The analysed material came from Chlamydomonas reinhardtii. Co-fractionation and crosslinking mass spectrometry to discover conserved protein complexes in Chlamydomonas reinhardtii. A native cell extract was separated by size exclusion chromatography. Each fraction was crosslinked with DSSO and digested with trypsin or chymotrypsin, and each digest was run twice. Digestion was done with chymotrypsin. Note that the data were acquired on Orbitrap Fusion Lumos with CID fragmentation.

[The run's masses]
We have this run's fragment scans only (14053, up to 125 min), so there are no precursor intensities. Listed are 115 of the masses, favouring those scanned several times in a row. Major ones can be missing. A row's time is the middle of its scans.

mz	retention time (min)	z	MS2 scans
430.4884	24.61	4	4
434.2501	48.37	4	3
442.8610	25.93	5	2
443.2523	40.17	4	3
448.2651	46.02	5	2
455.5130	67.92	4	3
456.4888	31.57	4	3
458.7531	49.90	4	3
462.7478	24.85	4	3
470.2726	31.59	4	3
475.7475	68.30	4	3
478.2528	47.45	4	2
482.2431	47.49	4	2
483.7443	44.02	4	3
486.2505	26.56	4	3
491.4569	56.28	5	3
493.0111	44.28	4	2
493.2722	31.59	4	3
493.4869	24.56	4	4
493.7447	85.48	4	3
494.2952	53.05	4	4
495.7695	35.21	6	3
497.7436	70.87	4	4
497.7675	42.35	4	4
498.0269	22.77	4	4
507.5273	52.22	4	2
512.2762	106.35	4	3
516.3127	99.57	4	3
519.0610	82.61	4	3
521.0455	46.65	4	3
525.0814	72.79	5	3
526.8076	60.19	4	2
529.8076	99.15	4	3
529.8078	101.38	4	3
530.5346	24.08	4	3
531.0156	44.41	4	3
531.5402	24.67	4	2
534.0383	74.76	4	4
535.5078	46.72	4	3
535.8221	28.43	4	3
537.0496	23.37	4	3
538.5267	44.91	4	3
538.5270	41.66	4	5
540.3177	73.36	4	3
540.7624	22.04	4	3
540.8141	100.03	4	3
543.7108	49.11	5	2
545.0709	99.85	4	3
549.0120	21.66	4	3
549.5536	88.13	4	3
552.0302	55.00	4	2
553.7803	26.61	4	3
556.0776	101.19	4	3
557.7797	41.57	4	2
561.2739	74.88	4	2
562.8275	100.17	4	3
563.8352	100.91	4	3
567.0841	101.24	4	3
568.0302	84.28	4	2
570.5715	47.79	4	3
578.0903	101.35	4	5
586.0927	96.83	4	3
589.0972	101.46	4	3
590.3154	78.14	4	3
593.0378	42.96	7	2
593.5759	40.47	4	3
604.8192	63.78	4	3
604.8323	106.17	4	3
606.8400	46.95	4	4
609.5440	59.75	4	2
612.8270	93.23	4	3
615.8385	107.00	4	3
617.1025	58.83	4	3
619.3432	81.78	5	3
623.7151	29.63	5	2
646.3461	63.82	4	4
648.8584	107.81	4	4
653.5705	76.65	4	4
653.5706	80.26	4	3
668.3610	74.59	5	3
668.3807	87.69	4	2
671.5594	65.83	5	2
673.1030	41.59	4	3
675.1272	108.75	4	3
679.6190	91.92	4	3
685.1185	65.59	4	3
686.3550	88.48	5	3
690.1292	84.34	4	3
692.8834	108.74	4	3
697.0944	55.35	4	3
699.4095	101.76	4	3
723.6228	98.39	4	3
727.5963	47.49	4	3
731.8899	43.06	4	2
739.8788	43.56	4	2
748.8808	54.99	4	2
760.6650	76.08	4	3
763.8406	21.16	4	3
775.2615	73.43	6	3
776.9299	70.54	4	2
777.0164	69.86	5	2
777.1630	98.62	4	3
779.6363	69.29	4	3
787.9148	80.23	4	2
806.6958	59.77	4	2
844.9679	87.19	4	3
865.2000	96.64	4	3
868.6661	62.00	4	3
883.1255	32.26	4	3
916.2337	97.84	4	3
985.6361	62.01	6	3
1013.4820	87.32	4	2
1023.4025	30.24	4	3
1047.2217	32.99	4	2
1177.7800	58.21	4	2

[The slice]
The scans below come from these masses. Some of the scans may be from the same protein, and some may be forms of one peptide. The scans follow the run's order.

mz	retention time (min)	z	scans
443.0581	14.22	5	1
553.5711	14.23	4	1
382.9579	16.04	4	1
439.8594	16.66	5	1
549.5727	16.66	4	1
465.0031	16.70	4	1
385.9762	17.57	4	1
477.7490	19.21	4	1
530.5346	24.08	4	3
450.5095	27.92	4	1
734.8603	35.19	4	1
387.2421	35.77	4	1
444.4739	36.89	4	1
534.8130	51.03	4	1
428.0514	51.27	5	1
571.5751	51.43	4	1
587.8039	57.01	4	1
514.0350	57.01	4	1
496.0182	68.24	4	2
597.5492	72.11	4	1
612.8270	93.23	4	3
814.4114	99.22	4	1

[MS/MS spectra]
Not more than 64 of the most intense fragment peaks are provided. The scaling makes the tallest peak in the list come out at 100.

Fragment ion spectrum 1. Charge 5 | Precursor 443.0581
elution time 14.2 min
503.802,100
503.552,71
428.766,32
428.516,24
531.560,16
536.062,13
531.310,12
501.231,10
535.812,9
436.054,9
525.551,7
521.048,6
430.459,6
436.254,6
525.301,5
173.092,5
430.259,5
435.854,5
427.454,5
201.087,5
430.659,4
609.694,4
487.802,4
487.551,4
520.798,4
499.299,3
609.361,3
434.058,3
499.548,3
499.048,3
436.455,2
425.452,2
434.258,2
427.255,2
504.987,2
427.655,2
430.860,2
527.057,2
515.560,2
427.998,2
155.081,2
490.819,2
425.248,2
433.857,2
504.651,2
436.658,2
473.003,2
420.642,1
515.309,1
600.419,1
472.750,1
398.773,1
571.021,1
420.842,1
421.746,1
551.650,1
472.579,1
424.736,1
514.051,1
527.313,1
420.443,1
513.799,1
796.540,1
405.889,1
Ions assigned:
mz,ion
600.419,y5
796.540,y7 +PV
398.773,y7²⁺
490.819,y9²⁺ +PS
504.651,y13³⁺
571.021,y15³⁺ +AQ
609.361,y16³⁺ +D
201.087,b2 +AE
501.231,b5 +GKD
472.579,b13³⁺
173.092,a2
430.259,p-CH4SO⁵⁺
430.459,p-CH4SO⁵⁺+i
430.659,p-CH4SO⁵⁺+2i
430.860,p-CH4SO⁵⁺+3i
504.987,y13³⁺+i
609.694,y16³⁺+i
What it could be:
1. AEGKDAQKKKM[Oxidation]PSPVKRALL - fairly confident

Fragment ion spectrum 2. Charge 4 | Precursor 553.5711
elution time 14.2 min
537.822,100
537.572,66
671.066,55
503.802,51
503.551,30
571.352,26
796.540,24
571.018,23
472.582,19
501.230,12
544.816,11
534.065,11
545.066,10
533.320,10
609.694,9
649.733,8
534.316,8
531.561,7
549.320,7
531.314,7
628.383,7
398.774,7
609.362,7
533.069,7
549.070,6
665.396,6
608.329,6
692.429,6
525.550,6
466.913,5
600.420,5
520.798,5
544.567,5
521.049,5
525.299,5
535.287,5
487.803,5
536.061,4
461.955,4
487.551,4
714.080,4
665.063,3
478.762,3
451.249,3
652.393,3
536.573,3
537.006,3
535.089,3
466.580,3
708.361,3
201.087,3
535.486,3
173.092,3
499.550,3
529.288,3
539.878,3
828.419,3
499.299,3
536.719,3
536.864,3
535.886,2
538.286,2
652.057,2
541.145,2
The same neutral mass as scan 1, in a different charge state and at about the same time. Recurring here: that scan's b2, b5, b13³⁺, y5, y7, y7²⁺, y15³⁺ and y16³⁺.
Ions assigned:
mz,ion
600.420,y5
796.540,y7 +PV
398.774,y7²⁺
628.383,y11²⁺
692.429,y12²⁺ +K
461.955,y12³⁺
571.018,y15³⁺ +AQK
609.362,y16³⁺ +D
652.057,y17³⁺ +K
671.066,y18³⁺ +G
503.551,y18⁴⁺
714.080,y19³⁺ +E
201.087,b2 +AE
501.230,b5 +GKD
828.419,b8 +AQK
478.762,b9²⁺ +K
472.582,b13³⁺
173.092,a2
537.572,p-CH4SO⁴⁺
549.070,p-H2O⁴⁺
549.320,p-NH3⁴⁺
503.802,y18⁴⁺+i
537.822,p-CH4SO⁴⁺+i
571.352,y15³⁺+i
609.694,y16³⁺+i
652.393,y17³⁺+i
What it could be:
1. AEGKDAQKKKM[Oxidation]PSPVKRALL - fairly confident

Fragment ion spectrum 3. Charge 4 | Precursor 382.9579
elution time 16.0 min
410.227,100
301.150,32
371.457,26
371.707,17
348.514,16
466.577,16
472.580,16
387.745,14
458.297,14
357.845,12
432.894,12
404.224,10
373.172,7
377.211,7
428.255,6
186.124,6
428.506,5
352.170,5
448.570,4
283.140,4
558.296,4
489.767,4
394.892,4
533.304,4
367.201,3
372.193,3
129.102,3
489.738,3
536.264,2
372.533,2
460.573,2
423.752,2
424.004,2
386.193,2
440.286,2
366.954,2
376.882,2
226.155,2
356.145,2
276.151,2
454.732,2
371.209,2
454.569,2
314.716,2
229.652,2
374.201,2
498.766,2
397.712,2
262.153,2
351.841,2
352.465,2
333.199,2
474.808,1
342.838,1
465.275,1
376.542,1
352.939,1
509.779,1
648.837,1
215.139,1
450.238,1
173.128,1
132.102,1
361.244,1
Ions assigned:
mz,ion
132.102,y1 +L
361.244,y3 +KT
458.297,y4 +P
229.652,y4²⁺
489.767,y8²⁺
558.296,y9²⁺ +H
372.533,y9³⁺
410.227,y10³⁺ +I
448.570,y11³⁺ +D
186.124,b2 +GK
301.150,b3 +D
276.151,b5²⁺ +IH
397.712,b7²⁺ +DK
454.732,b8²⁺ +N
536.264,b9²⁺ +Y
357.845,b9³⁺
648.837,b11²⁺ +PK
432.894,b11³⁺
466.577,b12³⁺ +T
215.139,y2-H2O
440.286,y4-H2O
283.140,b3-H2O
226.155,int PK
What it could be:
1. GKDIHDKNYPKTL - confident

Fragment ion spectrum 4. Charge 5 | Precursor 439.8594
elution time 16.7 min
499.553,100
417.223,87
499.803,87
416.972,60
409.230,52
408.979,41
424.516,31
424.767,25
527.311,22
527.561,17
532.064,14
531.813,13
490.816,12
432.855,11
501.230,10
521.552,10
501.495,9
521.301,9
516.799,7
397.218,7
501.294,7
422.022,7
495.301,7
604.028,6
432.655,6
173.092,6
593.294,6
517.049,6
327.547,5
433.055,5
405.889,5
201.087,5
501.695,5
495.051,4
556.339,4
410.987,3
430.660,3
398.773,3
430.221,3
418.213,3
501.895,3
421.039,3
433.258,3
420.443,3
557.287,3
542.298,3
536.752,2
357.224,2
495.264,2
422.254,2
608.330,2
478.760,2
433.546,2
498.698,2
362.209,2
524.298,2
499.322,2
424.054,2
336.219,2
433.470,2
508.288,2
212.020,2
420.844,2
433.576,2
Compared with scan 1, this peptide measures about 15.99 Da lighter. Recurring here: scan 1's b2, b5, y7²⁺ and y9²⁺. Moved by the same mass, divided by the ion's charge: scan 1's y13³⁺ to 499.322, y16³⁺ to 604.028.
Ions assigned:
mz,ion
398.773,y7²⁺
490.816,y9²⁺ +PS
327.547,y9³⁺
556.339,y10²⁺ +M
499.322,y13³⁺ +KKK
604.028,y16³⁺ +DAQ
201.087,b2 +AE
501.230,b5 +GKD
478.760,b9²⁺
362.209,b10³⁺ +K
608.330,b11²⁺ +M
405.889,b11³⁺
173.092,a2
What it could be:
1. AEGKDAQKKKMPSPVKRALL - leaning

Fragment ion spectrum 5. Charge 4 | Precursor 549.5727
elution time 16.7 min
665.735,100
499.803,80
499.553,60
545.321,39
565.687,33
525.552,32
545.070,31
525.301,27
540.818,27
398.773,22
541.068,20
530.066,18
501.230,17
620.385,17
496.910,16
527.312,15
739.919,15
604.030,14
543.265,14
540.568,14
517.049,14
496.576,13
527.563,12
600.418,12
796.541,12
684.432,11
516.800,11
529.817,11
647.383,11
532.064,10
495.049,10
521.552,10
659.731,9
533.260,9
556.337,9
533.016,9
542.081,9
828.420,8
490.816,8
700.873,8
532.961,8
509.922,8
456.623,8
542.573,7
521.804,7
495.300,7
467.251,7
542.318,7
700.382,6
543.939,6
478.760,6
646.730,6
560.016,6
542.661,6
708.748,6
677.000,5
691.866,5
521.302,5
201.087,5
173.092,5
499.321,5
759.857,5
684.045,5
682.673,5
Compared with scan 1, the neutral mass is about 15.99 Da lighter. Recurring here: that scan's b2, b5, y5, y7, y7²⁺ and y9²⁺. Moved by the same mass, divided by the ion's charge: that scan's b13³⁺ to 467.251, y13³⁺ to 499.321, y15³⁺ to 565.687, y16³⁺ to 604.030.
Ions assigned:
mz,ion
600.418,y5
796.541,y7 +PV
398.773,y7²⁺
490.816,y9²⁺ +PS
556.337,y10²⁺ +M
620.385,y11²⁺ +K
684.432,y12²⁺ +K
456.623,y12³⁺
499.321,y13³⁺ +K
565.687,y15³⁺ +AQ
604.030,y16³⁺ +D
646.730,y17³⁺ +K
665.735,y18³⁺ +G
499.553,y18⁴⁺
708.748,y19³⁺ +E
201.087,b2 +AE
501.230,b5 +GKD
828.420,b8 +AQK
478.760,b9²⁺ +K
467.251,b13³⁺
173.092,a2
545.070,p-H2O⁴⁺
545.321,p-NH3⁴⁺
499.803,y18⁴⁺+i
What it could be:
1. AEGKDAQKKKMPSPVKRALL - confident

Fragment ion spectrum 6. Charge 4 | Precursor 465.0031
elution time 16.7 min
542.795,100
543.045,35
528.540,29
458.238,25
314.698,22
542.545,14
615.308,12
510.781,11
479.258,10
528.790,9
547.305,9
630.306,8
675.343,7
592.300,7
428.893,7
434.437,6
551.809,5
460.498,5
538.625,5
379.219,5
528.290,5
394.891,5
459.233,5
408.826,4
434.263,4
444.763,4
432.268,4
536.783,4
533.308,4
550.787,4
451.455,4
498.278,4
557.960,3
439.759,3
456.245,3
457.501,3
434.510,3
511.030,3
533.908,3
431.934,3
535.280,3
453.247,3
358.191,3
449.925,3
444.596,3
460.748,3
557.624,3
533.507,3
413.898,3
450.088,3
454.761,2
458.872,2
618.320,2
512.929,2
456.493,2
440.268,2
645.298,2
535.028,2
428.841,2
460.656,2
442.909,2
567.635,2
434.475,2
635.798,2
Ions assigned:
mz,ion
314.698,y5²⁺
379.219,y6²⁺ +E
479.258,y8²⁺ +AE
394.891,y10³⁺ +PK
413.898,y11³⁺ +G
442.909,y12³⁺ +S
538.625,y15³⁺ +LSS
618.320,b6
675.343,b7 +G
550.787,b11²⁺
615.308,b12²⁺ +E
498.278,y4-NH3
460.498,p-H2O⁴⁺
460.748,p-NH3⁴⁺
What it could be:
1. SRLSSSGPKAEELPRSR - fairly confident

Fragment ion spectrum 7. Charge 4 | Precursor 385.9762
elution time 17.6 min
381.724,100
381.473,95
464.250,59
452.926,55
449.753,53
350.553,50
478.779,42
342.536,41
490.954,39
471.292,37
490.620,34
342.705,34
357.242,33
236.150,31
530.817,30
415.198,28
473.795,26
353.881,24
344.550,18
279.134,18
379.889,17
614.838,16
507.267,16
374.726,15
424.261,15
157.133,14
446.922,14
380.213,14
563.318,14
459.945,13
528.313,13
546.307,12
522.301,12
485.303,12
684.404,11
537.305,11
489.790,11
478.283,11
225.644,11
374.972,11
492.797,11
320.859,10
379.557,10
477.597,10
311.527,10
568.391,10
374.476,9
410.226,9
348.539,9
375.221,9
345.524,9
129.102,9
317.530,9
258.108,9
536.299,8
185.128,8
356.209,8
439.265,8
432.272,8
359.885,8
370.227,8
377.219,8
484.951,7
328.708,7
Ions assigned:
mz,ion
279.134,y2 +PY
464.250,y4 +GK
563.318,y5 +V
546.307,y10²⁺
614.838,y11²⁺ +H
410.226,y11³⁺
452.926,y12³⁺ +K
490.620,y13³⁺ +L
185.128,b2 +AL
225.644,b4²⁺ +KH
439.265,b8²⁺
489.790,b9²⁺ +T
359.885,b10³⁺ +V
537.305,y10-H2O²⁺
432.272,b4-H2O
157.133,a2
381.473,p-H2O⁴⁺
381.724,p-NH3⁴⁺
490.954,y13³⁺+i
What it could be:
1. ALKHEGKLTVGKPY - confident

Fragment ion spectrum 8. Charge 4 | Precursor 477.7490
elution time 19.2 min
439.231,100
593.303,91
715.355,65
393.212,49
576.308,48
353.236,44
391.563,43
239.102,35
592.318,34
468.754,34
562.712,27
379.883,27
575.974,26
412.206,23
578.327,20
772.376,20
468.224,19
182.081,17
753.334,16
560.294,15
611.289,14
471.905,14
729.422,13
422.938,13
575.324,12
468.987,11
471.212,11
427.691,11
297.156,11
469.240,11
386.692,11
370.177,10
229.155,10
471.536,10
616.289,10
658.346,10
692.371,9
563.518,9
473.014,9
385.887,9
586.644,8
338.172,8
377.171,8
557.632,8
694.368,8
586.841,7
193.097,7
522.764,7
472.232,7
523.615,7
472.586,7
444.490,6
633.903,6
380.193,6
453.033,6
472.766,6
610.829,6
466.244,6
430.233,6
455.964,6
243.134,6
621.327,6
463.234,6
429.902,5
Ions assigned:
mz,ion
182.081,y1 +Y
239.102,y2 +G
593.303,y5 +PRT
297.156,y5²⁺
753.334,y6 +C[Carbamidomethyl]
377.171,y6²⁺
578.327,b11²⁺
385.887,b11³⁺
658.346,b12²⁺ +C[Carbamidomethyl]
439.231,b12³⁺
523.615,b14³⁺ +PR
576.308,b16³⁺ +TG
What it could be:
1. VRSGDKVVVSQC[Carbamidomethyl]PRTGY - fairly confident

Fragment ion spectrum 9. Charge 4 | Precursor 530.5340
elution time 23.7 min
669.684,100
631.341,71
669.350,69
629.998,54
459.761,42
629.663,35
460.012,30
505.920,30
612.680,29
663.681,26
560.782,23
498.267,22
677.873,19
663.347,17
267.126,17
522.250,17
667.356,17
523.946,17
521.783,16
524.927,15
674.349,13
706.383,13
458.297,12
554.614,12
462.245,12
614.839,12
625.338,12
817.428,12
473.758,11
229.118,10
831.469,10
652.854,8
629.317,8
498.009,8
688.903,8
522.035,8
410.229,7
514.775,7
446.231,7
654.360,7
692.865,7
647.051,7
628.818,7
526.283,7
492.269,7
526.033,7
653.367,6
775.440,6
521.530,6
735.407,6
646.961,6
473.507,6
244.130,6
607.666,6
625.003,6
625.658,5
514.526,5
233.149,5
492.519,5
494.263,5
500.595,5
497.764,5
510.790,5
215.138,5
Compared with scan 3, this peptide measures about 590.30 Da heavier. The peaks in common include scan 3's y4 and y10³⁺. Shifted by that mass, divided by the ion's charge: that scan's b7²⁺ to 692.865 (b12²⁺ here), b9³⁺ to 554.614 (b14³⁺ here), b11³⁺ to 629.663 (b16³⁺ here), b12³⁺ to 663.347 (b17³⁺ here).
Ions assigned:
mz,ion
233.149,y2 +TL
458.297,y4 +PK
735.407,y6 +NY
614.839,y10²⁺
410.229,y10³⁺
473.507,y16⁴⁺
669.350,y17³⁺ +D
229.118,b2 +ID
446.231,b8²⁺
628.818,b11²⁺ +IHD
692.865,b12²⁺ +K
462.245,b12³⁺
554.614,b14³⁺ +NY
629.663,b16³⁺ +PK
663.347,b17³⁺ +T
215.138,y2-H2O
494.263,b9-NH3²⁺
526.033,p-H2O⁴⁺
526.283,p-NH3⁴⁺
473.758,y16⁴⁺+i
629.317,b11²⁺+i
629.998,b16³⁺+i
663.681,b17³⁺+i
669.684,y17³⁺+i
What it could be:
1. IDAKYGKDIHDKNYPKTL - fairly confident

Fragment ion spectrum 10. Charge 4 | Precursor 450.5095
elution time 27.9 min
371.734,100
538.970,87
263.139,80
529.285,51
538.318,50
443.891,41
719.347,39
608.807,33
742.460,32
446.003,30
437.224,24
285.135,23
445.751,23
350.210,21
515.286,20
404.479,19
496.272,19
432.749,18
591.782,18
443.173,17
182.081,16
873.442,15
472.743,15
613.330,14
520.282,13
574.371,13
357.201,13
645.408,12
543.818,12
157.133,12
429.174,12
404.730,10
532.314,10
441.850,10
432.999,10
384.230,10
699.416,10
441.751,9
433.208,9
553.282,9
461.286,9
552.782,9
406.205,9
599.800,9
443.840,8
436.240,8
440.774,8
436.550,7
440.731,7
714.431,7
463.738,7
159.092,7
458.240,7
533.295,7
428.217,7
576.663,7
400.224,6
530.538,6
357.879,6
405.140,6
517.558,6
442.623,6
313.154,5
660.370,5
Ions assigned:
mz,ion
461.286,y3 +KKW
574.371,y4 +I
645.408,y5 +A
742.460,y6 +P
371.734,y6²⁺
543.818,y10²⁺
496.272,y13³⁺ +ERD
538.970,y14³⁺ +K
404.479,y14⁴⁺
576.663,y15³⁺ +L
432.749,y15⁴⁺
357.201,b6²⁺
472.743,b9²⁺ +GSS
529.285,b10²⁺ +I
613.330,b12²⁺ +PA
532.314,b15³⁺ +IKK
463.738,b9-H2O²⁺
520.282,b10-H2O²⁺
157.133,a2
446.003,p-H2O⁴⁺
159.092,Imm-W
404.730,y14⁴⁺+i
432.999,y15⁴⁺+i
What it could be:
1. ALKERDGSSIPAIKKW - confident

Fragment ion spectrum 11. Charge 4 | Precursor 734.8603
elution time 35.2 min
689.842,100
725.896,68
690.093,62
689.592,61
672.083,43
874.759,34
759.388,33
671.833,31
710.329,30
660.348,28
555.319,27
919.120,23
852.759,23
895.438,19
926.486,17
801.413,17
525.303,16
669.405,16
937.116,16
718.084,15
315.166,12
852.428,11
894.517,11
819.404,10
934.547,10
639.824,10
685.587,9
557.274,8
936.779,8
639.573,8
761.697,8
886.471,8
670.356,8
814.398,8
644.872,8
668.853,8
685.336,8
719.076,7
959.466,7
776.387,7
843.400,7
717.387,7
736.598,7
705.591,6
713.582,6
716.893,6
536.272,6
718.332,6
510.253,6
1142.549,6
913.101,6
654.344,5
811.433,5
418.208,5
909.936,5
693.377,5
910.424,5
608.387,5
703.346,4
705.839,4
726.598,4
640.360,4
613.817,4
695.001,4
Ions assigned:
mz,ion
759.388,y14²⁺
909.936,y17²⁺ +EGD
959.466,y18²⁺ +V
761.697,y21³⁺ +PMH
874.759,y24³⁺ +PIE
913.101,y25³⁺ +D
936.779,y26³⁺ +A
315.166,b3 +KAD
525.303,b5 +PI
654.344,b6 +E
510.253,b9²⁺ +PMH
710.329,b13²⁺
776.387,b22³⁺
819.404,b23³⁺ +E
852.428,b24³⁺ +V
895.438,b25³⁺ +E
919.120,b26³⁺ +A
852.759,b24³⁺+i
937.116,y26³⁺+i
What it could be:
1. KADPIEPMHVEGDARKSTAGHVEVEAY - confident

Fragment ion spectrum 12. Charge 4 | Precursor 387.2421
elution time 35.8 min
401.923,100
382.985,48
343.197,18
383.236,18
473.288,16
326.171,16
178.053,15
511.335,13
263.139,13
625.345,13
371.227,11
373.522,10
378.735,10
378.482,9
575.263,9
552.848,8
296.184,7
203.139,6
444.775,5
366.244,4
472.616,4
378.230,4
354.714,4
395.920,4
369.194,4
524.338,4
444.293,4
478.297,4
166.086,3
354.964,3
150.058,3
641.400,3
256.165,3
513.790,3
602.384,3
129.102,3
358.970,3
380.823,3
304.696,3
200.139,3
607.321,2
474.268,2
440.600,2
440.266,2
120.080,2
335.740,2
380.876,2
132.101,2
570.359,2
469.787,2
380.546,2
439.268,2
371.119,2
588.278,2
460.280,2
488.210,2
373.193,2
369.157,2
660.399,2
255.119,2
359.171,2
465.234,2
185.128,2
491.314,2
Ions assigned:
mz,ion
132.101,y1 +L
444.293,y4 +GRV
296.184,y5²⁺ +F
524.338,y9²⁺
552.848,y10²⁺ +G
602.384,y11²⁺ +V
401.923,y11³⁺
440.266,y12³⁺ +D
473.288,y13³⁺ +V
343.197,b3 +KVD
478.297,b9²⁺
439.268,b12³⁺ +FGR
326.171,b3-NH3
469.787,b9-NH3²⁺
382.985,p-NH3⁴⁺
120.080,Imm-F
383.236,p-NH3⁴⁺+i
440.600,y12³⁺+i
What it could be:
1. KVDVGSKIKFGRVL - confident

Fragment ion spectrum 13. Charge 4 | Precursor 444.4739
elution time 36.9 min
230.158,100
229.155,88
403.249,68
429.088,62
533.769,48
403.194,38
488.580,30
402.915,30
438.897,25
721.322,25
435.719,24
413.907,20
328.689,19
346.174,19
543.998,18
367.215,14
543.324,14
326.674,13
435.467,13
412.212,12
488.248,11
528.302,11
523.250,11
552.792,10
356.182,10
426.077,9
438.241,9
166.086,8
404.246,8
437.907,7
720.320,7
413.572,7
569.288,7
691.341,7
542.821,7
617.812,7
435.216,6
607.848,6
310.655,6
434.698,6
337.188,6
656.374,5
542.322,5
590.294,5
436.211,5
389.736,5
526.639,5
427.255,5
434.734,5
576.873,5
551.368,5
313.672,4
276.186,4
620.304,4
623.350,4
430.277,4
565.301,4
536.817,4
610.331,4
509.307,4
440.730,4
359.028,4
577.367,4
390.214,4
Ions assigned:
mz,ion
326.674,y5²⁺
440.730,y7²⁺ +LD
533.769,y8²⁺ +W
356.182,y8³⁺
569.288,y9²⁺ +A
617.812,y10²⁺ +P
412.212,y14⁴⁺
523.250,b5-H2O
620.304,b6-H2O
310.655,b6-H2O²⁺
691.341,b7-H2O
346.174,b7-H2O²⁺
What it could be:
1. EGKPEPAWLDERGKY - fairly confident

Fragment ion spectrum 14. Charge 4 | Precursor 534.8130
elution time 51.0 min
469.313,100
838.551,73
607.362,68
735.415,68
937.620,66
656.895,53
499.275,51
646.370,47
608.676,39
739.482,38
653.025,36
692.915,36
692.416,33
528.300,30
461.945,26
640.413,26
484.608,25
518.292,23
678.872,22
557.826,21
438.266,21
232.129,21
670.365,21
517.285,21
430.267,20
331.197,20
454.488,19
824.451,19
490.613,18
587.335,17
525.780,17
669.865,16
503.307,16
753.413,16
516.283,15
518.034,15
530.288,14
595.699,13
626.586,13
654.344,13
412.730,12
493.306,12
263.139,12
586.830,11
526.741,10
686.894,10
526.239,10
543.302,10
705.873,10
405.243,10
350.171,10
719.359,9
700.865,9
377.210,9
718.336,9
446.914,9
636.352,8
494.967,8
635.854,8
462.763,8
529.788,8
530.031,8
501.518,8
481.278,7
Ions assigned:
mz,ion
493.306,y8²⁺
557.826,y9²⁺ +E
607.362,y10²⁺ +V
405.243,y10³⁺
656.895,y11²⁺ +V
438.266,y11³⁺
692.416,y12²⁺ +A
461.945,y12³⁺
494.967,y13³⁺ +V
608.676,y16³⁺ +PED
646.370,y17³⁺ +L
654.344,b6
753.413,b7 +V
377.210,b7²⁺
824.451,b8 +A
412.730,b8²⁺
692.915,y12²⁺+i
What it could be:
1. AKLPEDVAVVEHPPRRLPL - fairly confident

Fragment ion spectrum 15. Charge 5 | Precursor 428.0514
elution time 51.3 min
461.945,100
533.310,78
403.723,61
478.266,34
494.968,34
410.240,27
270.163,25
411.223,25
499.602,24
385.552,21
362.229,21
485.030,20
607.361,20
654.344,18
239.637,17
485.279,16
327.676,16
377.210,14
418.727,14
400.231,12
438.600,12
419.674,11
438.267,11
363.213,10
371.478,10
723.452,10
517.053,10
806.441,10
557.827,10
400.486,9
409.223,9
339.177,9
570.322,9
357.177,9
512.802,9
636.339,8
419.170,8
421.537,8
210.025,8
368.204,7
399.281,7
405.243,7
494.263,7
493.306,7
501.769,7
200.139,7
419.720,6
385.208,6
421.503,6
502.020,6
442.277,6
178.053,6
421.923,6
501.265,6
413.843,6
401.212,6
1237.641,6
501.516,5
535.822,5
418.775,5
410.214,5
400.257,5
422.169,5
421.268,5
The same neutral mass as scan 14, in a different charge state and at about the same time. Shared peaks include that scan's b7²⁺, y8²⁺, y9²⁺, y10²⁺, y10³⁺, y11³⁺, y12³⁺ and y13³⁺.
Ions assigned:
mz,ion
493.306,y8²⁺
557.827,y9²⁺ +E
607.361,y10²⁺ +V
405.243,y10³⁺
438.267,y11³⁺ +V
461.945,y12³⁺ +A
494.968,y13³⁺ +V
533.310,y14³⁺ +D
413.843,y18⁵⁺
200.139,b2 +AK
270.163,b5²⁺ +LPE
654.344,b6 +D
327.676,b6²⁺
377.210,b7²⁺ +V
636.339,b6-H2O
368.204,b7-H2O²⁺
806.441,b8-H2O
403.723,b8-H2O²⁺
385.208,int DVAV
438.600,y11³⁺+i
What it could be:
1. AKLPEDVAVVEHPPRRLPL - fairly confident

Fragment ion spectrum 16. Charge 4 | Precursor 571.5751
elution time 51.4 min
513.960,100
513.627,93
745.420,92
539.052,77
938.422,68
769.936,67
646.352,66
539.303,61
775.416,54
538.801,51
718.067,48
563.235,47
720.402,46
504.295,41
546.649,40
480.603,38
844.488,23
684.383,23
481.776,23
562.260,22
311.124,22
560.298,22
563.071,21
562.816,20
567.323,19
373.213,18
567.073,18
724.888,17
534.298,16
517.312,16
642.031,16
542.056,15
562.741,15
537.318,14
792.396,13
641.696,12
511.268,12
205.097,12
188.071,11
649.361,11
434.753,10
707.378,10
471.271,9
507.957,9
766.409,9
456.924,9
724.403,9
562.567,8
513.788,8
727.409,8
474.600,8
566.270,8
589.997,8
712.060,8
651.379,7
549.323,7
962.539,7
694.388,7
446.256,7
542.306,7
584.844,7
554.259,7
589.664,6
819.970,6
Ions assigned:
mz,ion
517.312,y4
646.352,y5 +E
745.420,y6 +V
373.213,y6²⁺
844.488,y7 +V
549.323,b10²⁺
584.844,b11²⁺ +A
649.361,b12²⁺ +E
456.924,b13³⁺ +A
720.402,b14²⁺ +A
480.603,b14³⁺
769.936,b15²⁺ +V
513.627,b15³⁺
546.649,b16³⁺ +V
589.664,b17³⁺ +E
641.696,b18³⁺ +R
684.383,b19³⁺ +Q
718.067,b20³⁺ +T
727.409,y6-H2O
567.073,p-H2O⁴⁺
567.323,p-NH3⁴⁺
513.960,b15³⁺+i
589.997,b17³⁺+i
642.031,b18³⁺+i
What it could be:
1. RTKLAEQAAKAEAAVVERQTL - confident

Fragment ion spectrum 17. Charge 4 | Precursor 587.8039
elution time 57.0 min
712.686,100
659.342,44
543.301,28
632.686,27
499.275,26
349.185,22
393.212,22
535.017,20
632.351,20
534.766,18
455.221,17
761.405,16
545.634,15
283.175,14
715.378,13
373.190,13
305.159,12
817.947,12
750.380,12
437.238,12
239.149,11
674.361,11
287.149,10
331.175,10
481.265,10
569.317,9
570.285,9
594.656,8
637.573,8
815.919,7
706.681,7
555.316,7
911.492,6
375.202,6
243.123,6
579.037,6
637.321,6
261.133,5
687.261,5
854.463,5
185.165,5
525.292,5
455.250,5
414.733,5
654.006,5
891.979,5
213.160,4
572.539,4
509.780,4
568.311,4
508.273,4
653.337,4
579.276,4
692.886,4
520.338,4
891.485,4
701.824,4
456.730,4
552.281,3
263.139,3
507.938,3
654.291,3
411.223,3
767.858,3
Ions assigned:
mz,ion
509.780,y9²⁺
674.361,y12²⁺ +DTL
659.342,y18³⁺
712.686,y19³⁺ +C[Carbamidomethyl]
534.766,y19⁴⁺
750.380,y20³⁺ +L
213.160,b2 +VL
373.190,b3 +C[Carbamidomethyl]
715.378,y13-NH3²⁺
185.165,a2
535.017,y19⁴⁺+i
What it could be:
1. VLC[Carbamidomethyl]PGC[Carbamidomethyl]KSVDTLLDKDSATRL - fairly confident

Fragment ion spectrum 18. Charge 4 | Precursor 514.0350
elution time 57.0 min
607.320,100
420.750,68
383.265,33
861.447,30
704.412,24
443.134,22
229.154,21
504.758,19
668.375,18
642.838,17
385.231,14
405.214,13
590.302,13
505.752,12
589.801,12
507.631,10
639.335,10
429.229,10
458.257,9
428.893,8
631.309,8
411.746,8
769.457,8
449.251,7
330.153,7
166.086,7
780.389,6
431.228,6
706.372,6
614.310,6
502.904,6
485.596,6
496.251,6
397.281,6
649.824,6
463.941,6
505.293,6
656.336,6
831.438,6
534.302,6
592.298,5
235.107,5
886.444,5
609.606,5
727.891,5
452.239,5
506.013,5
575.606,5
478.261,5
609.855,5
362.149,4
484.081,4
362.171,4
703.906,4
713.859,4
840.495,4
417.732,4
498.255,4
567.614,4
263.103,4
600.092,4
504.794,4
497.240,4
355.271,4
Ions assigned:
mz,ion
607.320,y11²⁺
405.214,y11³⁺
642.838,y12²⁺ +A
428.893,y12³⁺
727.891,y14²⁺ +GL
485.596,y14³⁺
769.457,b7
385.231,b7²⁺
840.495,b8 +A
420.750,b8²⁺
411.746,b8-H2O²⁺
429.229,y12³⁺+i
What it could be:
1. RVLTEGLAPSVAHLDRGVY - tentative

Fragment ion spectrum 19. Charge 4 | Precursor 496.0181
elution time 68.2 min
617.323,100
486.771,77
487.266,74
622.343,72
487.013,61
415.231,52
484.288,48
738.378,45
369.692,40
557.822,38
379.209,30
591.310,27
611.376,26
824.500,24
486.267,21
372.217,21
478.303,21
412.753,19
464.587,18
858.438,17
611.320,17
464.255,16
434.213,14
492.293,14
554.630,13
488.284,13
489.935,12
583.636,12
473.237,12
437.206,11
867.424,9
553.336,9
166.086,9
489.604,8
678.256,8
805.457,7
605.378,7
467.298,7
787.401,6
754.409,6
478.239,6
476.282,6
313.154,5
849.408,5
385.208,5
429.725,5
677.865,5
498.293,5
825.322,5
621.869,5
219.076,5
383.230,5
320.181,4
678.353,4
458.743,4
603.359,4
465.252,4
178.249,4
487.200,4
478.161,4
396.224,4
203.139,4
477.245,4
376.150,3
Ions assigned:
mz,ion
320.181,y3 +STL
476.282,y4 +R
591.310,y5 +D
738.378,y6 +F
369.692,y6²⁺
867.424,y7 +E
434.213,y7²⁺
484.288,b9²⁺
557.822,b10²⁺ +F
372.217,b10³⁺
622.343,b11²⁺ +E
415.231,b11³⁺
464.255,b12³⁺ +F
554.630,b14³⁺ +DR
583.636,b15³⁺ +S
617.323,b16³⁺ +T
849.408,y7-H2O
464.587,b12³⁺+i
What it could be:
1. ARKAQLGEIFEFDRSTL - confident

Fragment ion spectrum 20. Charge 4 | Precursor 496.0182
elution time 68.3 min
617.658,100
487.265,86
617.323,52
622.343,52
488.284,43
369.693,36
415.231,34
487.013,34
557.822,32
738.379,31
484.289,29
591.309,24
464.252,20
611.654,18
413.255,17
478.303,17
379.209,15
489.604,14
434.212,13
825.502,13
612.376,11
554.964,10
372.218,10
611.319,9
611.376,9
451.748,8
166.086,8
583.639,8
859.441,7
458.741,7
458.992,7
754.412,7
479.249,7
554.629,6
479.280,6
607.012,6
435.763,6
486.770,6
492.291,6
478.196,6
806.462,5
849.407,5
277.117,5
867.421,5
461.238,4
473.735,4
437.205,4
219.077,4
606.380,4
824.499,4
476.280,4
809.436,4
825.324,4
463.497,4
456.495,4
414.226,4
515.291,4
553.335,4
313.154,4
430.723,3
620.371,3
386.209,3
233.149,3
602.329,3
The same precursor as scan 19 and at about the same time. The peaks in common include that scan's b15³⁺, b16³⁺, y4, y5, y6, y6²⁺, y7 and y7²⁺.
Ions assigned:
mz,ion
233.149,y2 +TL
476.280,y4 +RS
591.309,y5 +D
738.379,y6 +F
369.693,y6²⁺
867.421,y7 +E
434.212,y7²⁺
484.289,b9²⁺
557.822,b10²⁺ +F
372.218,b10³⁺
622.343,b11²⁺ +E
415.231,b11³⁺
464.252,b12³⁺ +F
554.629,b14³⁺ +DR
583.639,b15³⁺ +S
617.323,b16³⁺ +T
849.407,y7-H2O
554.964,b14³⁺+i
617.658,b16³⁺+i
What it could be:
1. ARKAQLGEIFEFDRSTL - confident

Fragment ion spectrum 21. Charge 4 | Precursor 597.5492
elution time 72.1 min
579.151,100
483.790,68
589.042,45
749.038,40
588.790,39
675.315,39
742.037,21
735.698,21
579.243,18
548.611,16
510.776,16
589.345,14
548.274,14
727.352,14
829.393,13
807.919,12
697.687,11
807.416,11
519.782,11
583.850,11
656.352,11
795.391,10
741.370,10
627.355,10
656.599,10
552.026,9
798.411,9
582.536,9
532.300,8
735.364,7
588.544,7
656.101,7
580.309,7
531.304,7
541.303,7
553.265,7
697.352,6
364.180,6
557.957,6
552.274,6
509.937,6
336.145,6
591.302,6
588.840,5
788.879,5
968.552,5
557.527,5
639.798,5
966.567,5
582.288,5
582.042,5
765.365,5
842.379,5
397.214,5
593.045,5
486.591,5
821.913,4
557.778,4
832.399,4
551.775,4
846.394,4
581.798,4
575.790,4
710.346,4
Ions assigned:
mz,ion
727.352,y6
364.180,y6²⁺
842.379,y7 +D
582.288,y10²⁺ +HLA
639.798,y11²⁺ +D
675.315,y12²⁺ +A
788.879,y14²⁺ +NL
846.394,y15²⁺ +D
749.038,y21³⁺
519.782,b11²⁺
741.370,b22³⁺
397.214,b9-H2O²⁺
510.776,b11-H2O²⁺
821.913,b17-H2O²⁺
593.045,p-H2O⁴⁺
What it could be:
1. AATGKGPLDNLADHLADPNHVNF - fairly confident

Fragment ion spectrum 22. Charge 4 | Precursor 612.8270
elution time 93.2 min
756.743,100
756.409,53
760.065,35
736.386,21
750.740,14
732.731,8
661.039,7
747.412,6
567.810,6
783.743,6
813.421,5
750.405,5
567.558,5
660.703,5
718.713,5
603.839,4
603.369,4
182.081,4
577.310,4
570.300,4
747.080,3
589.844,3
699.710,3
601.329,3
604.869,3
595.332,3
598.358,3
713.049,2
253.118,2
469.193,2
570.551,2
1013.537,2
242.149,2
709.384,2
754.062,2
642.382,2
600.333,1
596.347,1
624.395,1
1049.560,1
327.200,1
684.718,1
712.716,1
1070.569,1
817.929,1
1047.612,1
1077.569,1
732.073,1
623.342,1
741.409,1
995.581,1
Ions assigned:
mz,ion
182.081,y1 +Y
253.118,y2 +A
469.193,y4 +SE
736.386,y19³⁺
760.065,y20³⁺ +A
570.300,y20⁴⁺
783.743,y21³⁺ +A
242.149,b3 +VAA
813.421,b15²⁺
660.703,b18³⁺ +KLI
732.731,b20³⁺ +SE
756.409,b21³⁺ +A
570.551,y20⁴⁺+i
661.039,b18³⁺+i
756.743,b21³⁺+i
What it could be:
1. VAAPSKTEEEVKNLEKLISEAY - fairly confident

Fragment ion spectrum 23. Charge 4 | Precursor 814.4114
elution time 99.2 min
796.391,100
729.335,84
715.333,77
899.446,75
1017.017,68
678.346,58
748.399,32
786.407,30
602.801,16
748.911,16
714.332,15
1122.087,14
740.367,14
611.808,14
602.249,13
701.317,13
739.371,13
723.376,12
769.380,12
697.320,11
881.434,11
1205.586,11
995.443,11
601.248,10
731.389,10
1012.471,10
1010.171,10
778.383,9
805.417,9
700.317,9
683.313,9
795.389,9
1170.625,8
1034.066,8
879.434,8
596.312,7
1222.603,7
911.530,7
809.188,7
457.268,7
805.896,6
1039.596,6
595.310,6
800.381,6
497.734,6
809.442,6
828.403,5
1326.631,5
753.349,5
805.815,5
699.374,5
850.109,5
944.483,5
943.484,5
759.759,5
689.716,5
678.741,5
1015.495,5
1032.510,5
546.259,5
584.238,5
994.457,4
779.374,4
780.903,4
Ions assigned:
mz,ion
740.367,y12²⁺
1017.017,y17²⁺
678.346,y17³⁺
1122.087,y19²⁺ +PL
748.399,y19³⁺
796.391,b7
1012.471,b9 +SE
1222.603,b11 +PL
611.808,b11²⁺
778.383,b7-H2O
779.374,b7-NH3
994.457,b9-H2O
995.443,b9-NH3
497.734,b9-H2O²⁺
546.259,b10-H2O²⁺
1205.586,b11-NH3
602.801,b11-H2O²⁺
879.434,b16-H2O²⁺
What it could be:
1. QVAREPDSEPLPEVLDPEIEDMIRSVKY - tentative

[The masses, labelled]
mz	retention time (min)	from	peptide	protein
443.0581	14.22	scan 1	AEGKDAQKKKM[Oxidation]PSPVKRALL	Uncharacterized protein (A8JDN4)
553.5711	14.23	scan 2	AEGKDAQKKKM[Oxidation]PSPVKRALL	Uncharacterized protein (A8JDN4)
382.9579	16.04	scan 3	GKDIHDKNYPKTL	ch1
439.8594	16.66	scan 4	AEGKDAQKKKMPSPVKRALL (uncertain)	Uncharacterized protein (A8JDN4), if the peptide is right
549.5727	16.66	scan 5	AEGKDAQKKKMPSPVKRALL	Uncharacterized protein (A8JDN4)
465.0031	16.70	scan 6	SRLSSSGPKAEELPRSR	NAD-dependent epimerase/dehydratase domain-containing protein (A8IIK4)
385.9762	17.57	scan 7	ALKHEGKLTVGKPY	Uncharacterized protein (A8IP00)
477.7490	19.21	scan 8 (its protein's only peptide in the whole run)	VRSGDKVVVSQC[Carbamidomethyl]PRTGY	Pyruvate kinase (A0A2K3E3L1) (rests on one peptide)
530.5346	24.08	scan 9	IDAKYGKDIHDKNYPKTL	ch1
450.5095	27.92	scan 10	ALKERDGSSIPAIKKW	ch1
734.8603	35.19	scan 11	KADPIEPMHVEGDARKSTAGHVEVEAY	NAD-dependent epimerase/dehydratase domain-containing protein (A8IIK4)
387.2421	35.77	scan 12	KVDVGSKIKFGRVL	Uncharacterized protein (A8IP00)
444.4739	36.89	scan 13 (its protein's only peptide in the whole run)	EGKPEPAWLDERGKY	Uncharacterized protein (A0A2K3CUT5) (rests on one peptide)
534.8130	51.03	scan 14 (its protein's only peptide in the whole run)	AKLPEDVAVVEHPPRRLPL	Peptidase S49 domain-containing protein (A0A2K3DN59) (rests on one peptide)
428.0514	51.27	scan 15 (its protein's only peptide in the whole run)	AKLPEDVAVVEHPPRRLPL	Peptidase S49 domain-containing protein (A0A2K3DN59) (rests on one peptide)
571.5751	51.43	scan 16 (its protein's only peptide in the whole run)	RTKLAEQAAKAEAAVVERQTL	Uncharacterized protein (A8IR98) (rests on one peptide)
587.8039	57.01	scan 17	VLC[Carbamidomethyl]PGC[Carbamidomethyl]KSVDTLLDKDSATRL	Eukaryotic translation initiation factor 2 subunit beta (A0A2K3D4U8)
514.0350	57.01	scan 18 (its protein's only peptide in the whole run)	RVLTEGLAPSVAHLDRGVY (uncertain)	Uncharacterized protein (A8I382), if the peptide is right (rests on one peptide)
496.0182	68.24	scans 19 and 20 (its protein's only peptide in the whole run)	ARKAQLGEIFEFDRSTL	psbB (rests on one peptide)
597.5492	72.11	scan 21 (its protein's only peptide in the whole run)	AATGKGPLDNLADHLADPNHVNF	LhcI-7 (rests on one peptide)
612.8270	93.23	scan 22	VAAPSKTEEEVKNLEKLISEAY	Uncharacterized protein (A8JDN4)
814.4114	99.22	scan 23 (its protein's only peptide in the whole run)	QVAREPDSEPLPEVLDPEIEDMIRSVKY (uncertain)	GMP phosphodiesterase delta subunit domain-containing protein (A8JFW5), if the peptide is right (rests on one peptide)

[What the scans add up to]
- Scans 1, 2, 5 and 22: 2 peptides of Uncharacterized protein (CHLRE_12g494750v5, A8JDN4). These scans cover residues 40-59 and 89-110 of its 166 residues. Scan 4 may belong here too.
- Scans 3, 9 and 10: 3 peptides of Histone H1 (ch1, Q39576). These scans cover residues 40-73 of its 232 residues.
- Scans 6 and 11: 2 peptides of NAD-dependent epimerase/dehydratase domain-containing protein (CHLRE_10g440050v5, A8IIK4). These scans cover residues 145-171 and 369-385 of its 439 residues.
- Scans 7 and 12: 2 peptides of Uncharacterized protein (CHLRE_06g299000v5, A8IP00). These scans cover residues 102-129 of its 179 residues.